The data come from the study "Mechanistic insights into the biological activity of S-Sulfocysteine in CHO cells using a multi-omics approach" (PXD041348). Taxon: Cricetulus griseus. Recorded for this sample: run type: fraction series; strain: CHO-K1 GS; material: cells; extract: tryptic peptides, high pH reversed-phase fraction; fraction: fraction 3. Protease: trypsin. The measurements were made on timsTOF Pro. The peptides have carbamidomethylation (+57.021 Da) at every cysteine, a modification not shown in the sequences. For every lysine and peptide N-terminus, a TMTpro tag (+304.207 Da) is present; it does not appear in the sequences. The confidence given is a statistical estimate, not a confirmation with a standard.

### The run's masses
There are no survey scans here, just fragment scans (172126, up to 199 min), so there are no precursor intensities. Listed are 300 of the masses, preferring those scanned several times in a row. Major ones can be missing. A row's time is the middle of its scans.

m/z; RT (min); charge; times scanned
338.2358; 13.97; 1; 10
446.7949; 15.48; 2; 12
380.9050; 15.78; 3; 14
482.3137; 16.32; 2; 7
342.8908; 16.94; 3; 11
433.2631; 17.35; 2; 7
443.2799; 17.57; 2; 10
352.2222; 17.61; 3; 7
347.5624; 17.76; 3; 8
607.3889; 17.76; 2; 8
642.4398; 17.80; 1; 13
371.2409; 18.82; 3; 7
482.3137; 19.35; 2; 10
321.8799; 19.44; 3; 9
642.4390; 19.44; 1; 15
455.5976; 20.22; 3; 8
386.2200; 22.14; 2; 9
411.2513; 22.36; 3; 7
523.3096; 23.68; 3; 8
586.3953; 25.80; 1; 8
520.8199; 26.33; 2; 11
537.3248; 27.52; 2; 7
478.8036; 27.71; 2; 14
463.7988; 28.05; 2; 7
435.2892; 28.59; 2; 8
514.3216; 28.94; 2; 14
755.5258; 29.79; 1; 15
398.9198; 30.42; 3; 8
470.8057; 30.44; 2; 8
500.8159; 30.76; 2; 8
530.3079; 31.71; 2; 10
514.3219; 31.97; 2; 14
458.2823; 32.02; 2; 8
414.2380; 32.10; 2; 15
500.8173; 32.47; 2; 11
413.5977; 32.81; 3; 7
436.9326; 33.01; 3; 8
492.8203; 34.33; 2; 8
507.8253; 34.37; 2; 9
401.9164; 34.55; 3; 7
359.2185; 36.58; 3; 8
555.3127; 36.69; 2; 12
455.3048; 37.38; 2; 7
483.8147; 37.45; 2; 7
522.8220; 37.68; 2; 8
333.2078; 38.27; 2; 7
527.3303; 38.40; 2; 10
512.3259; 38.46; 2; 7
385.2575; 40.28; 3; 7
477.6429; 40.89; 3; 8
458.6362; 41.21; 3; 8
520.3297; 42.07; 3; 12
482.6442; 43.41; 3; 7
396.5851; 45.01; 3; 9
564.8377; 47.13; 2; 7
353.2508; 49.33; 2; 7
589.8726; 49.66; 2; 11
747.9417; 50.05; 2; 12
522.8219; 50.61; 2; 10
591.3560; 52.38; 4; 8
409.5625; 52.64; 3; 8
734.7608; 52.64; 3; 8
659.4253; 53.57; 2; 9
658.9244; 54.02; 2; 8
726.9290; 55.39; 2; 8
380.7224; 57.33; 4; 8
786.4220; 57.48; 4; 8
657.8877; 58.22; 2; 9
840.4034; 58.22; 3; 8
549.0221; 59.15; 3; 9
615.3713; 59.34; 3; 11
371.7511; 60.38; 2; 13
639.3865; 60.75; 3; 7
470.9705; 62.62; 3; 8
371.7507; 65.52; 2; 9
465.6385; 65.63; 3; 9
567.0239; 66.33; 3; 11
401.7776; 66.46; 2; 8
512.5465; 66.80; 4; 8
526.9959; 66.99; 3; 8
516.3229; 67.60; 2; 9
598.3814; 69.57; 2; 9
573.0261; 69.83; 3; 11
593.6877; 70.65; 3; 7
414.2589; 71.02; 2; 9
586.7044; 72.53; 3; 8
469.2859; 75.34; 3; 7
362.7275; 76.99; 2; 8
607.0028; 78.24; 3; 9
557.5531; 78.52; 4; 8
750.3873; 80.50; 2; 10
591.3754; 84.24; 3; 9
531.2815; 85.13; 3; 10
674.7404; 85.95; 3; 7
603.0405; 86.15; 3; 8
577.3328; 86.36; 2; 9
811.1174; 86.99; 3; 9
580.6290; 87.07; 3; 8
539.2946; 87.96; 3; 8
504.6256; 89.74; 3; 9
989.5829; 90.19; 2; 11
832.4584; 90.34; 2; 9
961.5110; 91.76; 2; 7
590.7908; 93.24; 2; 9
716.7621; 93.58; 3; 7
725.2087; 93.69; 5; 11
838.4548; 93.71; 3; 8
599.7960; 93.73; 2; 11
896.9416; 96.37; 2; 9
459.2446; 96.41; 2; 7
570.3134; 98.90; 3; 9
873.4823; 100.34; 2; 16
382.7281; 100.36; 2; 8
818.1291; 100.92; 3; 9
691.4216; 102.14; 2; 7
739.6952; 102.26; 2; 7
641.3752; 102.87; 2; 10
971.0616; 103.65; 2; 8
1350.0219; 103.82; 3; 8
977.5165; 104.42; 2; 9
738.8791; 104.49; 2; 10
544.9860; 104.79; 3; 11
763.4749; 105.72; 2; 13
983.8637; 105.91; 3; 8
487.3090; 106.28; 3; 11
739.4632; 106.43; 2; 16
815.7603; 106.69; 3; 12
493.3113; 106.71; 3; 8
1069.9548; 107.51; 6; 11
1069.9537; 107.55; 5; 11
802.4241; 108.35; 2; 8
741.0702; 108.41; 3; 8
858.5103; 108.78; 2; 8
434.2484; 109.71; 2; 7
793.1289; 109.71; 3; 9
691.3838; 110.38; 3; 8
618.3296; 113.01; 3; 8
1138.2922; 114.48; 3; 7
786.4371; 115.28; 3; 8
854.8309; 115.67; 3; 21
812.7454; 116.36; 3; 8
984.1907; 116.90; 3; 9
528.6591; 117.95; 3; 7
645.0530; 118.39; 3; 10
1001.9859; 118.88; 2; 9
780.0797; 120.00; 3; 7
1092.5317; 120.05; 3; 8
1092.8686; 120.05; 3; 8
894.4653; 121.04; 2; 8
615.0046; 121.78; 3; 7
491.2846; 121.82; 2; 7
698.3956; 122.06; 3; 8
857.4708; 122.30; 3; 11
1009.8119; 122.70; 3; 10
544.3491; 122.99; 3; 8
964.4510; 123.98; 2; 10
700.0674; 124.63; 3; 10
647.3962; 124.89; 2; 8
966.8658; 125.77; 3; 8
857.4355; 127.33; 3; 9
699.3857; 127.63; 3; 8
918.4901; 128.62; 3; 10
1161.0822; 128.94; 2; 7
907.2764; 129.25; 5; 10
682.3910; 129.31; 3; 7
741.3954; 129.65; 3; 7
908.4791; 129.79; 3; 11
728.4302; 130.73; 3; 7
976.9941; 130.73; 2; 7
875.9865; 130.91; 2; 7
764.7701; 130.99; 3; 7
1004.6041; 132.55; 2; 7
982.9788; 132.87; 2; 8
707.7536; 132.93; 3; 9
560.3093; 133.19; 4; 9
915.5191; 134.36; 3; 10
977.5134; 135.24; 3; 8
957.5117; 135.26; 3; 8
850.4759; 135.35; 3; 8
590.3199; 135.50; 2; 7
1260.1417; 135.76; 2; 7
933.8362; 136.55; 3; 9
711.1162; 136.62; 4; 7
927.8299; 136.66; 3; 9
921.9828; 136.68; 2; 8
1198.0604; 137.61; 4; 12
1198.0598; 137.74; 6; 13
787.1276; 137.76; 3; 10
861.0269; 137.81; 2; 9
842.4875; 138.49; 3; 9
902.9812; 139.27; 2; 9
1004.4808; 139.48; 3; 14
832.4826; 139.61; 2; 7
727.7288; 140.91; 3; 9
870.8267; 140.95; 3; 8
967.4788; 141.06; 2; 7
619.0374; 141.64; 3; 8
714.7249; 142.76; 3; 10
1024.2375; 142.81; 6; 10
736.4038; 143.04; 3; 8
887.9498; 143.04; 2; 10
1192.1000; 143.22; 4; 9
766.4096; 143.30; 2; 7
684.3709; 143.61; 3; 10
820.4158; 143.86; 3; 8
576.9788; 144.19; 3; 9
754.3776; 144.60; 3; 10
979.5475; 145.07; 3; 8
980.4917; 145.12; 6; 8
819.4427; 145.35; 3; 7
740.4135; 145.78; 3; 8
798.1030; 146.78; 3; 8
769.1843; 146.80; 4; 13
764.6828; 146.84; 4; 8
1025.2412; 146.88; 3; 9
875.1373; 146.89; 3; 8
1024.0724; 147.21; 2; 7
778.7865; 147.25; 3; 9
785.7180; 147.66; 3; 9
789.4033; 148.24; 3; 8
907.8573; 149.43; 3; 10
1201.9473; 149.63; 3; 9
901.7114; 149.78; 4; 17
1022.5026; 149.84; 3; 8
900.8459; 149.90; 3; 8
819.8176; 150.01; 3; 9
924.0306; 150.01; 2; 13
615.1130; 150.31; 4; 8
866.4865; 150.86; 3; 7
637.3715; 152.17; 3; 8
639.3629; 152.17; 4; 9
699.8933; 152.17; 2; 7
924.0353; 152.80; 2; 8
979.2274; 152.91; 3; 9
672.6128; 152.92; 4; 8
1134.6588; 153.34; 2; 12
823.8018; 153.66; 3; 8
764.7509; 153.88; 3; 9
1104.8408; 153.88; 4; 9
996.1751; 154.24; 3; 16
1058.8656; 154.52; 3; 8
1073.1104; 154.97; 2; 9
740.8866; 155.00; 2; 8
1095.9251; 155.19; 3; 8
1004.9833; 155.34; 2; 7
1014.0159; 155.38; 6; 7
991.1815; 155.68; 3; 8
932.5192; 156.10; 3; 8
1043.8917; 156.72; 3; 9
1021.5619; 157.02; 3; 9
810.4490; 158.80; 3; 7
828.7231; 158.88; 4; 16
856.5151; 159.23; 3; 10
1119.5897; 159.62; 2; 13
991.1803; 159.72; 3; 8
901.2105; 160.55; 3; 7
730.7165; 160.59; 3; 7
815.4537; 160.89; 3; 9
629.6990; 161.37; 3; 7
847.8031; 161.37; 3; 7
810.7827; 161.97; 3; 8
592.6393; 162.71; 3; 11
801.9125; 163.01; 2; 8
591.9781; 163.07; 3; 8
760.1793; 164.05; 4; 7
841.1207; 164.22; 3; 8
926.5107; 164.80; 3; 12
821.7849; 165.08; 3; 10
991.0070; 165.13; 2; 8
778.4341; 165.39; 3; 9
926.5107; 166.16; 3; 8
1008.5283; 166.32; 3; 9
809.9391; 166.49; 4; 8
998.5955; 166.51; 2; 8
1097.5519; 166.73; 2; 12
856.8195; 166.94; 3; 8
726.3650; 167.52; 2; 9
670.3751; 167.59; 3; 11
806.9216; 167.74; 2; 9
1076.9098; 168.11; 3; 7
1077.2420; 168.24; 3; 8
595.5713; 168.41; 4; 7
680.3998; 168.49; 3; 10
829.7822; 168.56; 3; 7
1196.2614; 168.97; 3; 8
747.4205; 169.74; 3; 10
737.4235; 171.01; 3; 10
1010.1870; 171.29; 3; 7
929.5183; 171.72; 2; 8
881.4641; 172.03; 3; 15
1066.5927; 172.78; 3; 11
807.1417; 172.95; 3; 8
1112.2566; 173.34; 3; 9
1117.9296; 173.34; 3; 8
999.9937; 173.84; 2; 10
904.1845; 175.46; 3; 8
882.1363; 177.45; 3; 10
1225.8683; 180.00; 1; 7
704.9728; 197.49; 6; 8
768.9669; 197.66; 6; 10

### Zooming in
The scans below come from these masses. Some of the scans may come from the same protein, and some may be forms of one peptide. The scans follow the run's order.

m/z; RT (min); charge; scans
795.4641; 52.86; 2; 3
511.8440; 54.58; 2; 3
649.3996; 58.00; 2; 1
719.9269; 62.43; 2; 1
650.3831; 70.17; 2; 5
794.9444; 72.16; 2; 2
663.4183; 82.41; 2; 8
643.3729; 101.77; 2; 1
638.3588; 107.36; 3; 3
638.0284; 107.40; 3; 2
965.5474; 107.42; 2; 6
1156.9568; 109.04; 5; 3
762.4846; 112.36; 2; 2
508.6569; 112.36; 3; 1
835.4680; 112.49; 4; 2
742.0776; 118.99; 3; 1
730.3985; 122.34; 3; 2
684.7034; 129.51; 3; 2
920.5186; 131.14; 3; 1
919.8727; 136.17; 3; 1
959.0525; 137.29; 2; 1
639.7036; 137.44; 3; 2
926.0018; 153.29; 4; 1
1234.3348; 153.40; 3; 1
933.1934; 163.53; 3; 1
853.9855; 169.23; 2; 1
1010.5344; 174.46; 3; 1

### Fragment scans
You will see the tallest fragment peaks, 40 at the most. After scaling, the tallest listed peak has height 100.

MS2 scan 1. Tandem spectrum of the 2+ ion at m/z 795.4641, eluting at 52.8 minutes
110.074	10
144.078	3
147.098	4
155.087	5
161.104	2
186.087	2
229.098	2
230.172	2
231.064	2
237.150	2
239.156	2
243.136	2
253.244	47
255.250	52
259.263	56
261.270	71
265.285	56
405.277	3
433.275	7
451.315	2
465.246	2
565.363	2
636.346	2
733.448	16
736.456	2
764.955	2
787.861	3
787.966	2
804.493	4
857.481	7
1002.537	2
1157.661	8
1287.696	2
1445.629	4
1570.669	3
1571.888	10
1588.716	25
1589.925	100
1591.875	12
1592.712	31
Peak labels: {"451.32": "y1", "565.36": "y3", "733.45": "y5", "804.49": "y6", "1157.66": "y11", "433.28": "b1", "857.48": "b7", "405.28": "a1", "1589.93": "p"}
Plausible peptides:
1) QPGGAAAPAGGK - 90%

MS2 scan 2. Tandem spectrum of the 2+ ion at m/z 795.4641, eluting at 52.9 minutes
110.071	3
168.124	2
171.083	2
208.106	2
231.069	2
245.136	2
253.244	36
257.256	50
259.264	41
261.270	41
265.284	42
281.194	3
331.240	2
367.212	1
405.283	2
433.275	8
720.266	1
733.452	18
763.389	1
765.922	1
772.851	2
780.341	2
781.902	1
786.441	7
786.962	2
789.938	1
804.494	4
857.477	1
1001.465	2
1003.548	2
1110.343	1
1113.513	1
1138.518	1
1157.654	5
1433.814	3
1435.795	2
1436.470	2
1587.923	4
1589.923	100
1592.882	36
Same precursor as scan 1 and at about the same time. The peaks in common include scan 1's b1, b7, y5, y6 and y11.
Peak labels: {"733.45": "y5", "804.49": "y6", "1157.65": "y11", "433.28": "b1", "786.44": "b6", "857.48": "b7", "405.28": "a1", "786.96": "p-NH3(2+)", "1589.92": "p"}
Plausible peptides:
1) QPGGAAAPAGGK - 90%

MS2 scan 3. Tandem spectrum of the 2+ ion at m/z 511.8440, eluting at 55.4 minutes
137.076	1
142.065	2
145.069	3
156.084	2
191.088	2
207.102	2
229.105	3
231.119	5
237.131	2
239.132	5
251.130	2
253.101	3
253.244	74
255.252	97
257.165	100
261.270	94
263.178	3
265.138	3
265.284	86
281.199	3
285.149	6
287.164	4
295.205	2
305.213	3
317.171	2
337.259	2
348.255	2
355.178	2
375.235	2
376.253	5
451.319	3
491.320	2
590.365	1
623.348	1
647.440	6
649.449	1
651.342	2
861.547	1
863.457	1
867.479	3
Peak labels: -
Plausible peptides: no reliable match

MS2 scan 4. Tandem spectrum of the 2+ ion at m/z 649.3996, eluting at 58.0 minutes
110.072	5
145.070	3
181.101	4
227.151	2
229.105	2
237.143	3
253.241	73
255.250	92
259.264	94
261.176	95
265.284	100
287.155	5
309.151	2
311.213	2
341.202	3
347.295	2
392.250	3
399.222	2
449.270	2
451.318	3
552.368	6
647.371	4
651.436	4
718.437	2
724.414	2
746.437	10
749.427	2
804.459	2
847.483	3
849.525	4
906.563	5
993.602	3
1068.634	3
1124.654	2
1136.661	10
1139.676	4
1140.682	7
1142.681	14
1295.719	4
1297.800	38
Peak labels: {"451.32": "y1", "552.37": "y2", "651.44": "y3", "849.53": "y5", "906.56": "y6", "392.25": "b1", "449.27": "b2", "647.37": "b4", "746.44": "b5", "847.48": "b6", "718.44": "a5", "1297.80": "p"}
Plausible peptides:
1) SGPTVTK - 90%

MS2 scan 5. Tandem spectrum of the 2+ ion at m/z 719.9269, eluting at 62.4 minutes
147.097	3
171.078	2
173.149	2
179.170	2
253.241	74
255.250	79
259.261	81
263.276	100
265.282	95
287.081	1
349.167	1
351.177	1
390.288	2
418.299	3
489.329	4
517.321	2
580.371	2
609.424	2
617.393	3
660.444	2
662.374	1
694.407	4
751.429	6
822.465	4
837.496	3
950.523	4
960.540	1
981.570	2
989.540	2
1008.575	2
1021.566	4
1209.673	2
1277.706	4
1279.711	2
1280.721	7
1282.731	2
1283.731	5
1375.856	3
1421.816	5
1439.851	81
Peak labels: {"694.41": "y3", "751.43": "y4", "822.47": "y5", "950.52": "y6", "1021.57": "y7", "418.30": "b1", "617.39": "b3"}
Plausible peptides:
1) LAQAGNEK - 90%

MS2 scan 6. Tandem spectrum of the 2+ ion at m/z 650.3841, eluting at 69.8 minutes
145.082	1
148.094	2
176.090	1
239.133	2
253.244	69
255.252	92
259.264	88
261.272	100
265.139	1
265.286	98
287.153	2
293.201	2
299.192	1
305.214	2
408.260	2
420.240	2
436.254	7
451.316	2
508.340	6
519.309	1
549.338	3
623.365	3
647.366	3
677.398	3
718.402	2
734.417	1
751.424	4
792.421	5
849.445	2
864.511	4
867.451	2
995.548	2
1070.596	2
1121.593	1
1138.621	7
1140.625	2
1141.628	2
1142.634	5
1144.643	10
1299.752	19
Peak labels: -
Plausible peptides: unassigned

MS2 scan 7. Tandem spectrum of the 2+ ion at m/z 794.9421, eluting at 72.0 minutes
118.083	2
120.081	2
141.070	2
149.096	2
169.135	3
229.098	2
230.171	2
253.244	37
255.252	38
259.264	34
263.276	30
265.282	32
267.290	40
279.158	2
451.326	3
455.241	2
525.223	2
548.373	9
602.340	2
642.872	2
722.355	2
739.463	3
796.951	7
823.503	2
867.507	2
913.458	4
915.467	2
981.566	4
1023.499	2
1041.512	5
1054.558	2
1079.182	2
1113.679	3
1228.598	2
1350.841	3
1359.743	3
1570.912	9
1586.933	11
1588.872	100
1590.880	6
Peak labels: {"451.33": "y1", "548.37": "y2", "823.50": "y4", "981.57": "y6", "913.46": "b6", "1041.51": "b7", "1023.50": "b7-H2O", "120.08": "Imm-F"}
Plausible peptides:
1) TSDSAFQPK - 90%

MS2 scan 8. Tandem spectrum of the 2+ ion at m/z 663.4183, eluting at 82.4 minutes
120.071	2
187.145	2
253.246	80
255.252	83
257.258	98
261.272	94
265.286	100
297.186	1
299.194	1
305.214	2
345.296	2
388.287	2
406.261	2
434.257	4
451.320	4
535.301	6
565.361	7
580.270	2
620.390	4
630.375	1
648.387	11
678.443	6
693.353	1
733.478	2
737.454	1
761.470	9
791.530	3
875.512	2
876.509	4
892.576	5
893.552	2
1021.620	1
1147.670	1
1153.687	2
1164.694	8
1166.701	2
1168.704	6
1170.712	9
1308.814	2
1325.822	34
Peak labels: {"451.32": "y1", "565.36": "y3", "678.44": "y4", "791.53": "y5", "892.58": "y6", "434.26": "b1", "535.30": "b2", "648.39": "b3", "761.47": "b4", "875.51": "b6", "630.38": "b3-H2O", "406.26": "a1", "620.39": "a3", "733.48": "a4", "1325.82": "p", "305.21": "intact tag"}
Plausible peptides:
1) ETIIGGK - 75%

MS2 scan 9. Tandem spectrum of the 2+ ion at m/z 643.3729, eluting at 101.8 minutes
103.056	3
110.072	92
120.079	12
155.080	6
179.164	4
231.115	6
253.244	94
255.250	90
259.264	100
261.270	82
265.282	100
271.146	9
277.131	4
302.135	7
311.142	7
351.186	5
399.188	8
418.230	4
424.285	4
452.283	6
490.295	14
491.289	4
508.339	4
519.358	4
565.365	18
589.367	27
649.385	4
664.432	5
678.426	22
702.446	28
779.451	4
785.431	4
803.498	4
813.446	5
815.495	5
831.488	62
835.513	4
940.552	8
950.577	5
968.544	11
Peak labels: {"490.30": "b2", "589.37": "b3", "702.45": "b4", "831.49": "b5", "968.54": "b6", "418.23": "y8-H2O(2+)", "803.50": "a5", "940.55": "a6", "110.07": "Imm-H"}
Plausible peptides:
1) QGVLEHVLS - 95%

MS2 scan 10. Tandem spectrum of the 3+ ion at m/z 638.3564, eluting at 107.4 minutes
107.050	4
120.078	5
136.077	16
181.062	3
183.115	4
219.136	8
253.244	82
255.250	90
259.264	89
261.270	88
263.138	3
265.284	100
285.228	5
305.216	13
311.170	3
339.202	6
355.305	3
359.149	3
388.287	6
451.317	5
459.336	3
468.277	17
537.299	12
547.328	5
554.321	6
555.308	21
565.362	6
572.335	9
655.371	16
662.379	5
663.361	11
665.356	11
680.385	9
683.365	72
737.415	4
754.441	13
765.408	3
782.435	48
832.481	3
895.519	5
Peak labels: -
Plausible peptides: unassigned

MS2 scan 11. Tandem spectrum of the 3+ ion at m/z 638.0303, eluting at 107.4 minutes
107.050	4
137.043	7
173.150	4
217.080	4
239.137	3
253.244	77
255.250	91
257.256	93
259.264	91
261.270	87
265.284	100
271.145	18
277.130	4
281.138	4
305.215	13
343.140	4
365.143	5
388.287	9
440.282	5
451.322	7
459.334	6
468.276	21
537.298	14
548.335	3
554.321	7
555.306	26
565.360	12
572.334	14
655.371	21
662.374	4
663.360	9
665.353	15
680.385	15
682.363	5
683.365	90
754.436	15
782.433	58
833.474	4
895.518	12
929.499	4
Peak labels: -
Plausible peptides: unassigned

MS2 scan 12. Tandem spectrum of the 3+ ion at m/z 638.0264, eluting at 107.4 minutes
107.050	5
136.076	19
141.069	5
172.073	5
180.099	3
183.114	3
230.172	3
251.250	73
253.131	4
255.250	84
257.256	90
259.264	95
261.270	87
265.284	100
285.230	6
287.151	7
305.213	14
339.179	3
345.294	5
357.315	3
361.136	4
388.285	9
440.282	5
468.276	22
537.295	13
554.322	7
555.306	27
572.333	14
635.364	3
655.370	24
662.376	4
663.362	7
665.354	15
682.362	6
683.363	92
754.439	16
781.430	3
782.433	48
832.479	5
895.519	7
Peak labels: {"662.38": "y3", "832.48": "y5", "468.28": "b1", "555.31": "b2", "683.36": "b3", "782.43": "b4", "895.52": "b5", "537.30": "b2-H2O", "665.35": "b3-H2O", "440.28": "a1", "655.37": "a3", "754.44": "a4", "136.08": "Imm-Y", "305.21": "intact tag"}
Plausible peptides:
1) YSQVLANGLD[Dehydrated]NK - 80%

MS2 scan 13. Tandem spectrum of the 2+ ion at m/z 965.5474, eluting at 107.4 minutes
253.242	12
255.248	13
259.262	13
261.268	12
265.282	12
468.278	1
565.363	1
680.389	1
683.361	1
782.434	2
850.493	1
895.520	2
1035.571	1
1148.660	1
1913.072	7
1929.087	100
Peak labels: {"565.36": "y2", "680.39": "y3", "850.49": "y5", "1035.57": "y7", "1148.66": "y8", "468.28": "b1", "683.36": "b3", "782.43": "b4", "895.52": "b5"}
Plausible peptides:
1) YSQVLANGLDNK - 90%

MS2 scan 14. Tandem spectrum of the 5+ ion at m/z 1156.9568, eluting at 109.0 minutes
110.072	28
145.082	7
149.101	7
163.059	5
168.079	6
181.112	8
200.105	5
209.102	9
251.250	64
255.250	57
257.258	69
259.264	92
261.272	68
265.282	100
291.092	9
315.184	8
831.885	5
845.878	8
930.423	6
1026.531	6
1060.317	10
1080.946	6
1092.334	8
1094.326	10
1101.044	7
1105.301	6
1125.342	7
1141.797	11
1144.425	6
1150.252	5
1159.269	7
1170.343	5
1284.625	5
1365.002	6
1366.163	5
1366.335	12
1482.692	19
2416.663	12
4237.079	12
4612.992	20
Peak labels: -
Plausible peptides: unidentified

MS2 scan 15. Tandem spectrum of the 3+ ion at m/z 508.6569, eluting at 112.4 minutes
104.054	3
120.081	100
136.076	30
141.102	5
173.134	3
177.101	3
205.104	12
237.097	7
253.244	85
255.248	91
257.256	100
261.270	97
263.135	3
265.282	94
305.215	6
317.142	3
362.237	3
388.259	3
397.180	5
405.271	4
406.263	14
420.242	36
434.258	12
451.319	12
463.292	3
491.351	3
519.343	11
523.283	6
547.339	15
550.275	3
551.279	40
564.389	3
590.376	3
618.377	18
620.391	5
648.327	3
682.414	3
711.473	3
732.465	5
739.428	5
Peak labels: {"451.32": "y1", "434.26": "b1", "547.34": "b2", "618.38": "b3", "388.26": "y4-H2O(2+)", "406.26": "a1", "519.34": "a2", "590.38": "a3", "305.22": "intact tag"}
Plausible peptides:
1) ELALQITK - 85%

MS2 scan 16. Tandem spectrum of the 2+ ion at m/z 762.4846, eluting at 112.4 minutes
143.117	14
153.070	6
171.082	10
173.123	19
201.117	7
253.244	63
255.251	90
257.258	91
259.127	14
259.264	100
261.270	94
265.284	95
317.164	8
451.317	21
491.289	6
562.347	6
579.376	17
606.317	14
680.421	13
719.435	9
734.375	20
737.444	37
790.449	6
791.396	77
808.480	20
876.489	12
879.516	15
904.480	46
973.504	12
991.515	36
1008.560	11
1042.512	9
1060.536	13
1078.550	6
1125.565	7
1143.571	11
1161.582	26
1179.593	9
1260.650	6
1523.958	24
Peak labels: {"451.32": "y1", "1523.96": "p"}
Plausible peptides:
1) ELALQITK - 60%
Apparently also in the isolation window: WDQGLSSTVEAAGTQK (3+, m/z 762.74): y2 579.38, b2 606.32, b3 734.38, y4 737.44, b4 791.40, y5 808.48, y6 879.52, b5 904.48, b6 991.52, y7 1008.56, b7 1078.55, b8 1179.59

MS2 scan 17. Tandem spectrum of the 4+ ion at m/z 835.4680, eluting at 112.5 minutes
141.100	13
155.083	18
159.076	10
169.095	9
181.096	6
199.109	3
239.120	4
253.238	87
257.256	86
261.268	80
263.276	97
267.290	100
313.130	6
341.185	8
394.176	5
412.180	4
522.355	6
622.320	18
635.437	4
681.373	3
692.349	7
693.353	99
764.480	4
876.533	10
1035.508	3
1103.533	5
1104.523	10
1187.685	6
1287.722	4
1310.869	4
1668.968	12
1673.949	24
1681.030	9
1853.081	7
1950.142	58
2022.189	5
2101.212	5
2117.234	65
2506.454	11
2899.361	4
Peak labels: {"522.36": "y2", "635.44": "y3", "764.48": "y4", "1681.03": "y10", "876.53": "y11(2+)", "1853.08": "y12", "1950.14": "y13", "622.32": "b3", "693.35": "b4", "1035.51": "b8", "2101.21": "y15-NH3", "1187.69": "y18-NH3(2+)", "1104.52": "b9-H2O"}
Plausible peptides:
1) DMAAPGTSSVPAPTAGNAEKLEIAK - 90%

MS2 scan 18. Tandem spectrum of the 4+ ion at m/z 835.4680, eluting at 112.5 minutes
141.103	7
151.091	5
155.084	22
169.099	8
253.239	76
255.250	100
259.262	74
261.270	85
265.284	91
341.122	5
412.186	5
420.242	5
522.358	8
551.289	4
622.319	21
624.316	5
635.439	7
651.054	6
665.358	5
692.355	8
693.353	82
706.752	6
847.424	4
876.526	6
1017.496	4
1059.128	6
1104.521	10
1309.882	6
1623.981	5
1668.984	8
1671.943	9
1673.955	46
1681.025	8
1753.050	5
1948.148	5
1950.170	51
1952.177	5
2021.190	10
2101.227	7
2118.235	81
Same precursor as scan 17 and at about the same time. Recurring here: that scan's b3, b4, y2, y3, y10, y11(2+) and y13.
Peak labels: {"522.36": "y2", "635.44": "y3", "1309.88": "y6", "1623.98": "y9", "1681.03": "y10", "876.53": "y11(2+)", "1950.17": "y13", "2021.19": "y14", "2118.24": "y15", "706.75": "y15(3+)", "420.24": "b1", "551.29": "b2", "622.32": "b3", "693.35": "b4", "847.42": "b6", "2101.23": "y15-NH3", "1017.50": "b8-H2O", "1104.52": "b9-H2O", "665.36": "a4"}
Plausible peptides:
1) DMAAPGTSSVPAPTAGNAEKLEIAK - 99%

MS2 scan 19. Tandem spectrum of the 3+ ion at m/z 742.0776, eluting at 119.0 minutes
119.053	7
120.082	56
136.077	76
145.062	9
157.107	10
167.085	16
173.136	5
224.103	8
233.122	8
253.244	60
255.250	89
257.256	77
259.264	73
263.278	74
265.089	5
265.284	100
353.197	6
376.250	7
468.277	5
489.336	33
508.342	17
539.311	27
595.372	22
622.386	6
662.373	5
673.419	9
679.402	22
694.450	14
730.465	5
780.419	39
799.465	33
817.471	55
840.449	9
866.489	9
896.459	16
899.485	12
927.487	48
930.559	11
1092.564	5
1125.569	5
Peak labels: {"508.34": "y2", "622.39": "y3", "679.40": "y4", "896.46": "y6", "376.25": "b1", "489.34": "b2", "673.42": "b4", "817.47": "b6", "930.56": "b7", "662.37": "y4-NH3", "799.47": "b6-H2O"}
Plausible peptides:
1) ALPSGSIVADIGCGNGK - 99%
Apparently also in the isolation window: YAPSGFYIASGDVSGK (3+, m/z 743.07): y3 595.37, b5 780.42, y6 866.49, b6 927.49

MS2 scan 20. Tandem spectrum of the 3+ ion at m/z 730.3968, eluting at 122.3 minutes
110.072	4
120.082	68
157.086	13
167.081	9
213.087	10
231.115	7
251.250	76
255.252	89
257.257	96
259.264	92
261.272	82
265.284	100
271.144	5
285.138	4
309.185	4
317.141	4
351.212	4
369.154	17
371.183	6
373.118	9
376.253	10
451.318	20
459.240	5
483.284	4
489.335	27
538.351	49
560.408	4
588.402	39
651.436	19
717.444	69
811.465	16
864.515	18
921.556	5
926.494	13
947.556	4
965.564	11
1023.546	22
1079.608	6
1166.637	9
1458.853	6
Peak labels: {"451.32": "y1", "538.35": "y2", "651.44": "y3", "811.47": "y4", "926.49": "y5", "1023.55": "y6", "376.25": "b1", "489.34": "b2", "588.40": "b3", "717.44": "b4", "864.52": "b5", "965.56": "b6", "1079.61": "b7", "1166.64": "b8", "947.56": "b6-H2O", "560.41": "a3", "373.12": "PDC internal", "120.08": "Imm-F"}
Plausible peptides:
1) ALVEFTNSPDCLSK - 99%

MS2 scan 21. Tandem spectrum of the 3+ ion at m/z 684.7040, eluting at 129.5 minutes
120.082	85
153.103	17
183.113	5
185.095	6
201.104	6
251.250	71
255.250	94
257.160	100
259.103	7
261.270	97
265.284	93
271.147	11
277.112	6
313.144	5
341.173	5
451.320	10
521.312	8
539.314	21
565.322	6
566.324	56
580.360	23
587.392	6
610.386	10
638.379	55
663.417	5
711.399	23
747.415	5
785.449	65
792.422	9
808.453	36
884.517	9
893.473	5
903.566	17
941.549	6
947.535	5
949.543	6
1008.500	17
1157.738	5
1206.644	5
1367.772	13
Peak labels: {"451.32": "y1", "580.36": "y2", "711.40": "y3", "808.45": "y4", "539.31": "b2", "638.38": "b3", "785.45": "b4", "884.52": "b5", "941.55": "b6", "610.39": "a3", "120.08": "Imm-F"}
Plausible peptides:
1) FSVFVGSSEPMEK - 99%

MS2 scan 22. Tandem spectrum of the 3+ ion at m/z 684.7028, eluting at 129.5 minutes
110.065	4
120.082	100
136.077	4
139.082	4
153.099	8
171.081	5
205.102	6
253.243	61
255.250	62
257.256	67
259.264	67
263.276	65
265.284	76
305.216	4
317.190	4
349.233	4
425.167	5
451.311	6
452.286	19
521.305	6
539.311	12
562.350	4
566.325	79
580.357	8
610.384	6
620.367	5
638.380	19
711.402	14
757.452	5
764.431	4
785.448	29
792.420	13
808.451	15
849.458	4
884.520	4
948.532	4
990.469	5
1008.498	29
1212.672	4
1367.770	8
The same precursor as scan 21 and at about the same time. Recurring here: that scan's b2, b3, b4, b5, y1, y2, y3 and y4.
Peak labels: {"451.31": "y1", "580.36": "y2", "711.40": "y3", "808.45": "y4", "452.29": "b1", "539.31": "b2", "638.38": "b3", "785.45": "b4", "884.52": "b5", "562.35": "y2-H2O", "521.31": "b2-H2O", "620.37": "b3-H2O", "610.38": "a3", "757.45": "a4", "120.08": "Imm-F"}
Plausible peptides:
1) FSVFVGSSEPMEK - 99%

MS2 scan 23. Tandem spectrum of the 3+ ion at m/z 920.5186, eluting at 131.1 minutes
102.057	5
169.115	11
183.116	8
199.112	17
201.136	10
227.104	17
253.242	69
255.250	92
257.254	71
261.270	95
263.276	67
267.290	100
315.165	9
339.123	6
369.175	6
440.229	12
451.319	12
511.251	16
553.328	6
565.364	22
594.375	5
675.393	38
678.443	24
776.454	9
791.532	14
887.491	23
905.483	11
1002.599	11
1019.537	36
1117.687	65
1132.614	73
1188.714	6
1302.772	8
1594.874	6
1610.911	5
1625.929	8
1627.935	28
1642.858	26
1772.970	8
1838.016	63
Peak labels: {"451.32": "y1", "565.36": "y2", "678.44": "y3", "791.53": "y4", "1117.69": "y7", "1188.71": "y8", "1302.77": "y9", "1627.94": "y12", "675.39": "b4", "776.45": "b5", "905.48": "b6", "1019.54": "b7", "1132.61": "b8", "1642.86": "b13", "1610.91": "y12-NH3", "1838.02": "y14-NH3", "887.49": "b6-H2O", "227.10": "PE internal", "511.25": "PEVNA internal"}
Plausible peptides:
1) SSPVTENLPEVNAPTQLINK - 99%

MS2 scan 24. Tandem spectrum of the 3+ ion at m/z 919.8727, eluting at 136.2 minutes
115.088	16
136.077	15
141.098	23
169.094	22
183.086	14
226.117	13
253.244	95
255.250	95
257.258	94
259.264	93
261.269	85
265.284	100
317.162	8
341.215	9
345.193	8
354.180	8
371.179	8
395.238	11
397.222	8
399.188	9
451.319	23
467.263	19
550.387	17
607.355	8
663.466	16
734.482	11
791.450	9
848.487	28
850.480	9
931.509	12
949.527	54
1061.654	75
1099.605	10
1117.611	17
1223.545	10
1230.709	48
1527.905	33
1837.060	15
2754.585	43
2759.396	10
Peak labels: {"451.32": "y1", "550.39": "y2", "663.47": "y3", "1061.65": "y7", "1527.91": "y12", "791.45": "b5", "848.49": "b6", "949.53": "b7", "1117.61": "b9", "1230.71": "b10", "931.51": "b7-H2O", "1099.61": "b9-H2O", "399.19": "PTEA internal", "467.26": "PQAGI internal"}
Plausible peptides:
1) GSITQGTPALPQAGIPTEALVK - 90%

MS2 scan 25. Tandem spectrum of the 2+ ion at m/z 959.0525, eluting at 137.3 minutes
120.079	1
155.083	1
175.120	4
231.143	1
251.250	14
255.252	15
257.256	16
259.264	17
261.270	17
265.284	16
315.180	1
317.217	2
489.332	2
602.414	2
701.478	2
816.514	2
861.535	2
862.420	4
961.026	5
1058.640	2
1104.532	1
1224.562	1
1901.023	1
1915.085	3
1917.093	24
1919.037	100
Peak labels: {"861.54": "y5", "1917.09": "p", "120.08": "Imm-F"}
Plausible peptides:
1) NFYVEVPELAK - 60%
2) ALLNGEGAINMVVRR - 10%
Different peptides fit this precursor.

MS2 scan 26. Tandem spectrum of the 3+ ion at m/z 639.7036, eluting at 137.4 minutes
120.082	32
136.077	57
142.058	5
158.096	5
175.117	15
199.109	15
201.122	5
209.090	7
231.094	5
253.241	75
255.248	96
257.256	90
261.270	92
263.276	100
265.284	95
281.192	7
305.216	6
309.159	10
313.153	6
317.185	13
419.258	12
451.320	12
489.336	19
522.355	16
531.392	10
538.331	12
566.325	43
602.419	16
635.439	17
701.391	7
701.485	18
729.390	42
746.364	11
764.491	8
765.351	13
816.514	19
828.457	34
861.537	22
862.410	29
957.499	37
Peak labels: {"451.32": "y1", "522.36": "y2", "635.44": "y3", "764.49": "y4", "861.54": "y5", "419.26": "b1", "566.33": "b2", "729.39": "b3", "828.46": "b4", "957.50": "b5", "538.33": "a2", "701.39": "a3", "120.08": "Imm-F", "136.08": "Imm-Y", "305.22": "intact tag"}
Plausible peptides:
1) NFYVEVPELAK - 99%
Apparently also in the isolation window: AILVDLEPGTMDSVR (3+, m/z 640.68): y1 175.12, b2 489.34, b3 602.42, b4 701.49, y7 765.35, b5 816.51, y8 862.41

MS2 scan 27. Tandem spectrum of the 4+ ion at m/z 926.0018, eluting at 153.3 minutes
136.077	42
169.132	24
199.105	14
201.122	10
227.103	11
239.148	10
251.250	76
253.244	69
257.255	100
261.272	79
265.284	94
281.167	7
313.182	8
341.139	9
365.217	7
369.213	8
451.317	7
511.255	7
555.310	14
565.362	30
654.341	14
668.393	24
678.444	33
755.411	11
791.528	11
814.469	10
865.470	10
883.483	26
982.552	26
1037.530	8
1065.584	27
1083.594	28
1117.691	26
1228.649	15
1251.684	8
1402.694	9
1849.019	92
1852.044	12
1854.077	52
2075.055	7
Against scan 23, the neutral mass is about 941.44 Da heavier. Shared peaks include scan 23's y1, y2, y3, y4 and y7.
Peak labels: {"451.32": "y1", "565.36": "y2", "678.44": "y3", "791.53": "y4", "1117.69": "y7", "814.47": "y12(2+)", "555.31": "b2", "668.39": "b3", "883.48": "b5", "982.55": "b6", "1083.59": "b7", "865.47": "b5-H2O", "1065.58": "b7-H2O", "1228.65": "b8-H2O", "654.34": "PVTENL internal", "136.08": "Imm-Y"}
Plausible peptides:
1) SYLSQVTYSSPVTENLPEVNAPTQLINK - 90%

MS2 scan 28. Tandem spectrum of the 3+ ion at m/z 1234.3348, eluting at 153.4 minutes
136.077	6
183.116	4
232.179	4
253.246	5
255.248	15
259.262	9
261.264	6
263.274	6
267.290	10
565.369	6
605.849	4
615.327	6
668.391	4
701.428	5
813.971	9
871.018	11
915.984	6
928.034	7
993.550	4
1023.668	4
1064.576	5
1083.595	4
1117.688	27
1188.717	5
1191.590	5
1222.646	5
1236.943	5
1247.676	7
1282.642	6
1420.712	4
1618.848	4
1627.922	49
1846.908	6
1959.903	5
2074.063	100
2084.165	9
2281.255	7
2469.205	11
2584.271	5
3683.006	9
The same neutral mass as scan 27, in a different charge state and at about the same time. Shared peaks include that scan's b3, b7, y2 and y7.
Peak labels: {"565.37": "y2", "1117.69": "y7", "1188.72": "y8", "701.43": "y10(2+)", "1627.92": "y12", "871.02": "y13(2+)", "928.03": "y14(2+)", "2281.26": "y18", "668.39": "b3", "1083.60": "b7", "1420.71": "b10", "1846.91": "b14", "2074.06": "b16", "2584.27": "b21", "136.08": "Imm-Y"}
Plausible peptides:
1) SYLSQVTYSSPVTENLPEVNAPTQLINK - 90%

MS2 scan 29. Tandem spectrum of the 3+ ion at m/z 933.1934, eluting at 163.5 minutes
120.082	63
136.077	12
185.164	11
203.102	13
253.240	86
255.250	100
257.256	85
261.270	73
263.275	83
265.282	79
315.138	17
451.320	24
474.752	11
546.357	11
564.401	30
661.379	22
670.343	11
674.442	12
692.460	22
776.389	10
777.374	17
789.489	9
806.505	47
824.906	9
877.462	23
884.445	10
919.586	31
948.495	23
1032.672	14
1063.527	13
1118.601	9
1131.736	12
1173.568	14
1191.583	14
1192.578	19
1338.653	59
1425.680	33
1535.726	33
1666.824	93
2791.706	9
Peak labels: {"451.32": "y1", "564.40": "y2", "692.46": "y3", "806.51": "y4", "919.59": "y5", "1032.67": "y6", "1131.74": "y7", "546.36": "b2", "661.38": "b3", "877.46": "b5", "948.50": "b6", "1063.53": "b7", "1191.58": "b8", "1338.65": "b9", "1425.68": "b10", "1666.82": "b12", "789.49": "y4-NH3", "1173.57": "b8-H2O", "1535.73": "b11-H2O", "120.08": "Imm-F", "1192.58": "b8 isotope"}
Plausible peptides:
1) QLDSEADQFSQLVILNQIK - 99%

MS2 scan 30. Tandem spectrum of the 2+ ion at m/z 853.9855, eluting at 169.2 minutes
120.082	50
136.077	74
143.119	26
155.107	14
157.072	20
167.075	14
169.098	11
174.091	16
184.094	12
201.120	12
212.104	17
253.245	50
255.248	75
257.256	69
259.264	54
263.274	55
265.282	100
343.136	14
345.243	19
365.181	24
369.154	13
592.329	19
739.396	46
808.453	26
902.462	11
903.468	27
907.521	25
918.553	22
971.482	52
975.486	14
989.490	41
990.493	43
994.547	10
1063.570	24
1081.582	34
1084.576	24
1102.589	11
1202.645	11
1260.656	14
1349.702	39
Peak labels: {"808.45": "b4", "907.52": "b5", "994.55": "b6", "1081.58": "b7", "1349.70": "b10", "1063.57": "b7-H2O", "120.08": "Imm-F"}
Plausible peptides:
1) LQFDVSSPNGILL - 75%

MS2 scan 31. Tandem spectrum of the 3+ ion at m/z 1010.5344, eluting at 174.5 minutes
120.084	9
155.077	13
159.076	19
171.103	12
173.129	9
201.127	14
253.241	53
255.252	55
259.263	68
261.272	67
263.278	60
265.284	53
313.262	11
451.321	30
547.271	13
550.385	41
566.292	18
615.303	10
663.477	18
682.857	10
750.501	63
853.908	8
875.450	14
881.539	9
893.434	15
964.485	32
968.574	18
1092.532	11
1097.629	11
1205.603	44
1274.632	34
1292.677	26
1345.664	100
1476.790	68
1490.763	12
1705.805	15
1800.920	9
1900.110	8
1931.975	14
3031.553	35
Peak labels: {"451.32": "y1", "550.39": "y2", "663.48": "y3", "750.50": "y4", "881.54": "y5", "968.57": "y6", "1097.63": "y7", "566.29": "b2", "893.43": "b5", "964.49": "b6", "1092.53": "b7", "1205.60": "b8", "1476.79": "b11", "1274.63": "b9-H2O", "1345.66": "b10-H2O", "159.08": "SA internal"}
Plausible peptides:
1) CTPTEAQLSAIDDLIESMSLVK - 99%

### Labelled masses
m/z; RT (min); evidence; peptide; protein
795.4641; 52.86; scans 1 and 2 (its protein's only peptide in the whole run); QPGGAAAPAGGK; SWI/SNF-related matrix-associated actin-dependent regulator of chromatin subfamily E member 1-related (G3HSK1) (rests on one peptide)
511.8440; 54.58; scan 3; unlabelled; -
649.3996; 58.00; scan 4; SGPTVTK; Ddx46
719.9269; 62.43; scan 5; LAQAGNEK; Xpo7
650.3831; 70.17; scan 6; unlabelled; -
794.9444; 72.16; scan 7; TSDSAFQPK; Protein prune homolog 2 (A0A9J7JK96)
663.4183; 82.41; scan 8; ETIIGGK (uncertain); Pkhd1, if the peptide is right
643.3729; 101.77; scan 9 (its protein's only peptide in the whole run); QGVLEHVLS; Gins1 (rests on one peptide)
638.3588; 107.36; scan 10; unlabelled; -
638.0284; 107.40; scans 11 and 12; YSQVLANGLD[Dehydrated]NK (uncertain); Rps18, if the peptide is right
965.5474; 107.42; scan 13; YSQVLANGLDNK; Rps18
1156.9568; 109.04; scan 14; unlabelled; -
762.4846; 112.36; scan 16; ELALQITK (uncertain); Ddx46, if the peptide is right
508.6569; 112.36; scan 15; ELALQITK; Ddx46
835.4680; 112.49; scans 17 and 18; DMAAPGTSSVPAPTAGNAEKLEIAK; Ddx46
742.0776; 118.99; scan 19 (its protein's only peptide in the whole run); ALPSGSIVADIGCGNGK; Alkbh8 (rests on one peptide)
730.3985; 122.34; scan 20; ALVEFTNSPDCLSK; Xpo7
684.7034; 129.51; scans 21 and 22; FSVFVGSSEPMEK; Protein prune homolog 2 (A0A9J7JK96)
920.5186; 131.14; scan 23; SSPVTENLPEVNAPTQLINK; Protein prune homolog 2 (A0A9J7JK96)
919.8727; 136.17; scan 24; GSITQGTPALPQAGIPTEALVK; Ncor1
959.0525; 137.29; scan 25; NFYVEVPELAK (uncertain); Ddx46, if the peptide is right
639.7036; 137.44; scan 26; NFYVEVPELAK; Ddx46
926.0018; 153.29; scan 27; SYLSQVTYSSPVTENLPEVNAPTQLINK; Protein prune homolog 2 (A0A9J7JK96)
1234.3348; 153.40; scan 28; SYLSQVTYSSPVTENLPEVNAPTQLINK; Protein prune homolog 2 (A0A9J7JK96)
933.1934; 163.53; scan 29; QLDSEADQFSQLVILNQIK; Protein prune homolog 2 (A0A9J7JK96)
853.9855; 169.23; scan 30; LQFDVSSPNGILL (uncertain); Xpo7, if the peptide is right
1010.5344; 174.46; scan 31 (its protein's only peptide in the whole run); CTPTEAQLSAIDDLIESMSLVK; X-ray repair cross-complementing protein 5 (A0A061IJV7) (rests on one peptide)

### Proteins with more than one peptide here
- Scans 4, 15, 17, 18 and 26: 4 peptides of Probable ATP-dependent RNA helicase DDX46 (Ddx46, A0A9J7JMF4). These scans cover residues 257-263, 334-344, 456-463 and 829-853 of its 1032 residues. Scans 16 and 25 may belong here too.
- Scans 5 and 20: 2 peptides of Exportin-7 isoform X2 (Xpo7, A0A9J7HD08). These scans cover residues 33-46 and 547-554 of its 1096 residues. Scan 30 may belong here too.
- Scans 7, 21, 22, 23, 27, 28 and 29: 5 peptides of Protein prune homolog 2 (LOC100767704, A0A9J7JK96). These scans cover residues 695-703, 1722-1734, 1900-1918 and 1989-2016 of its 3083 residues.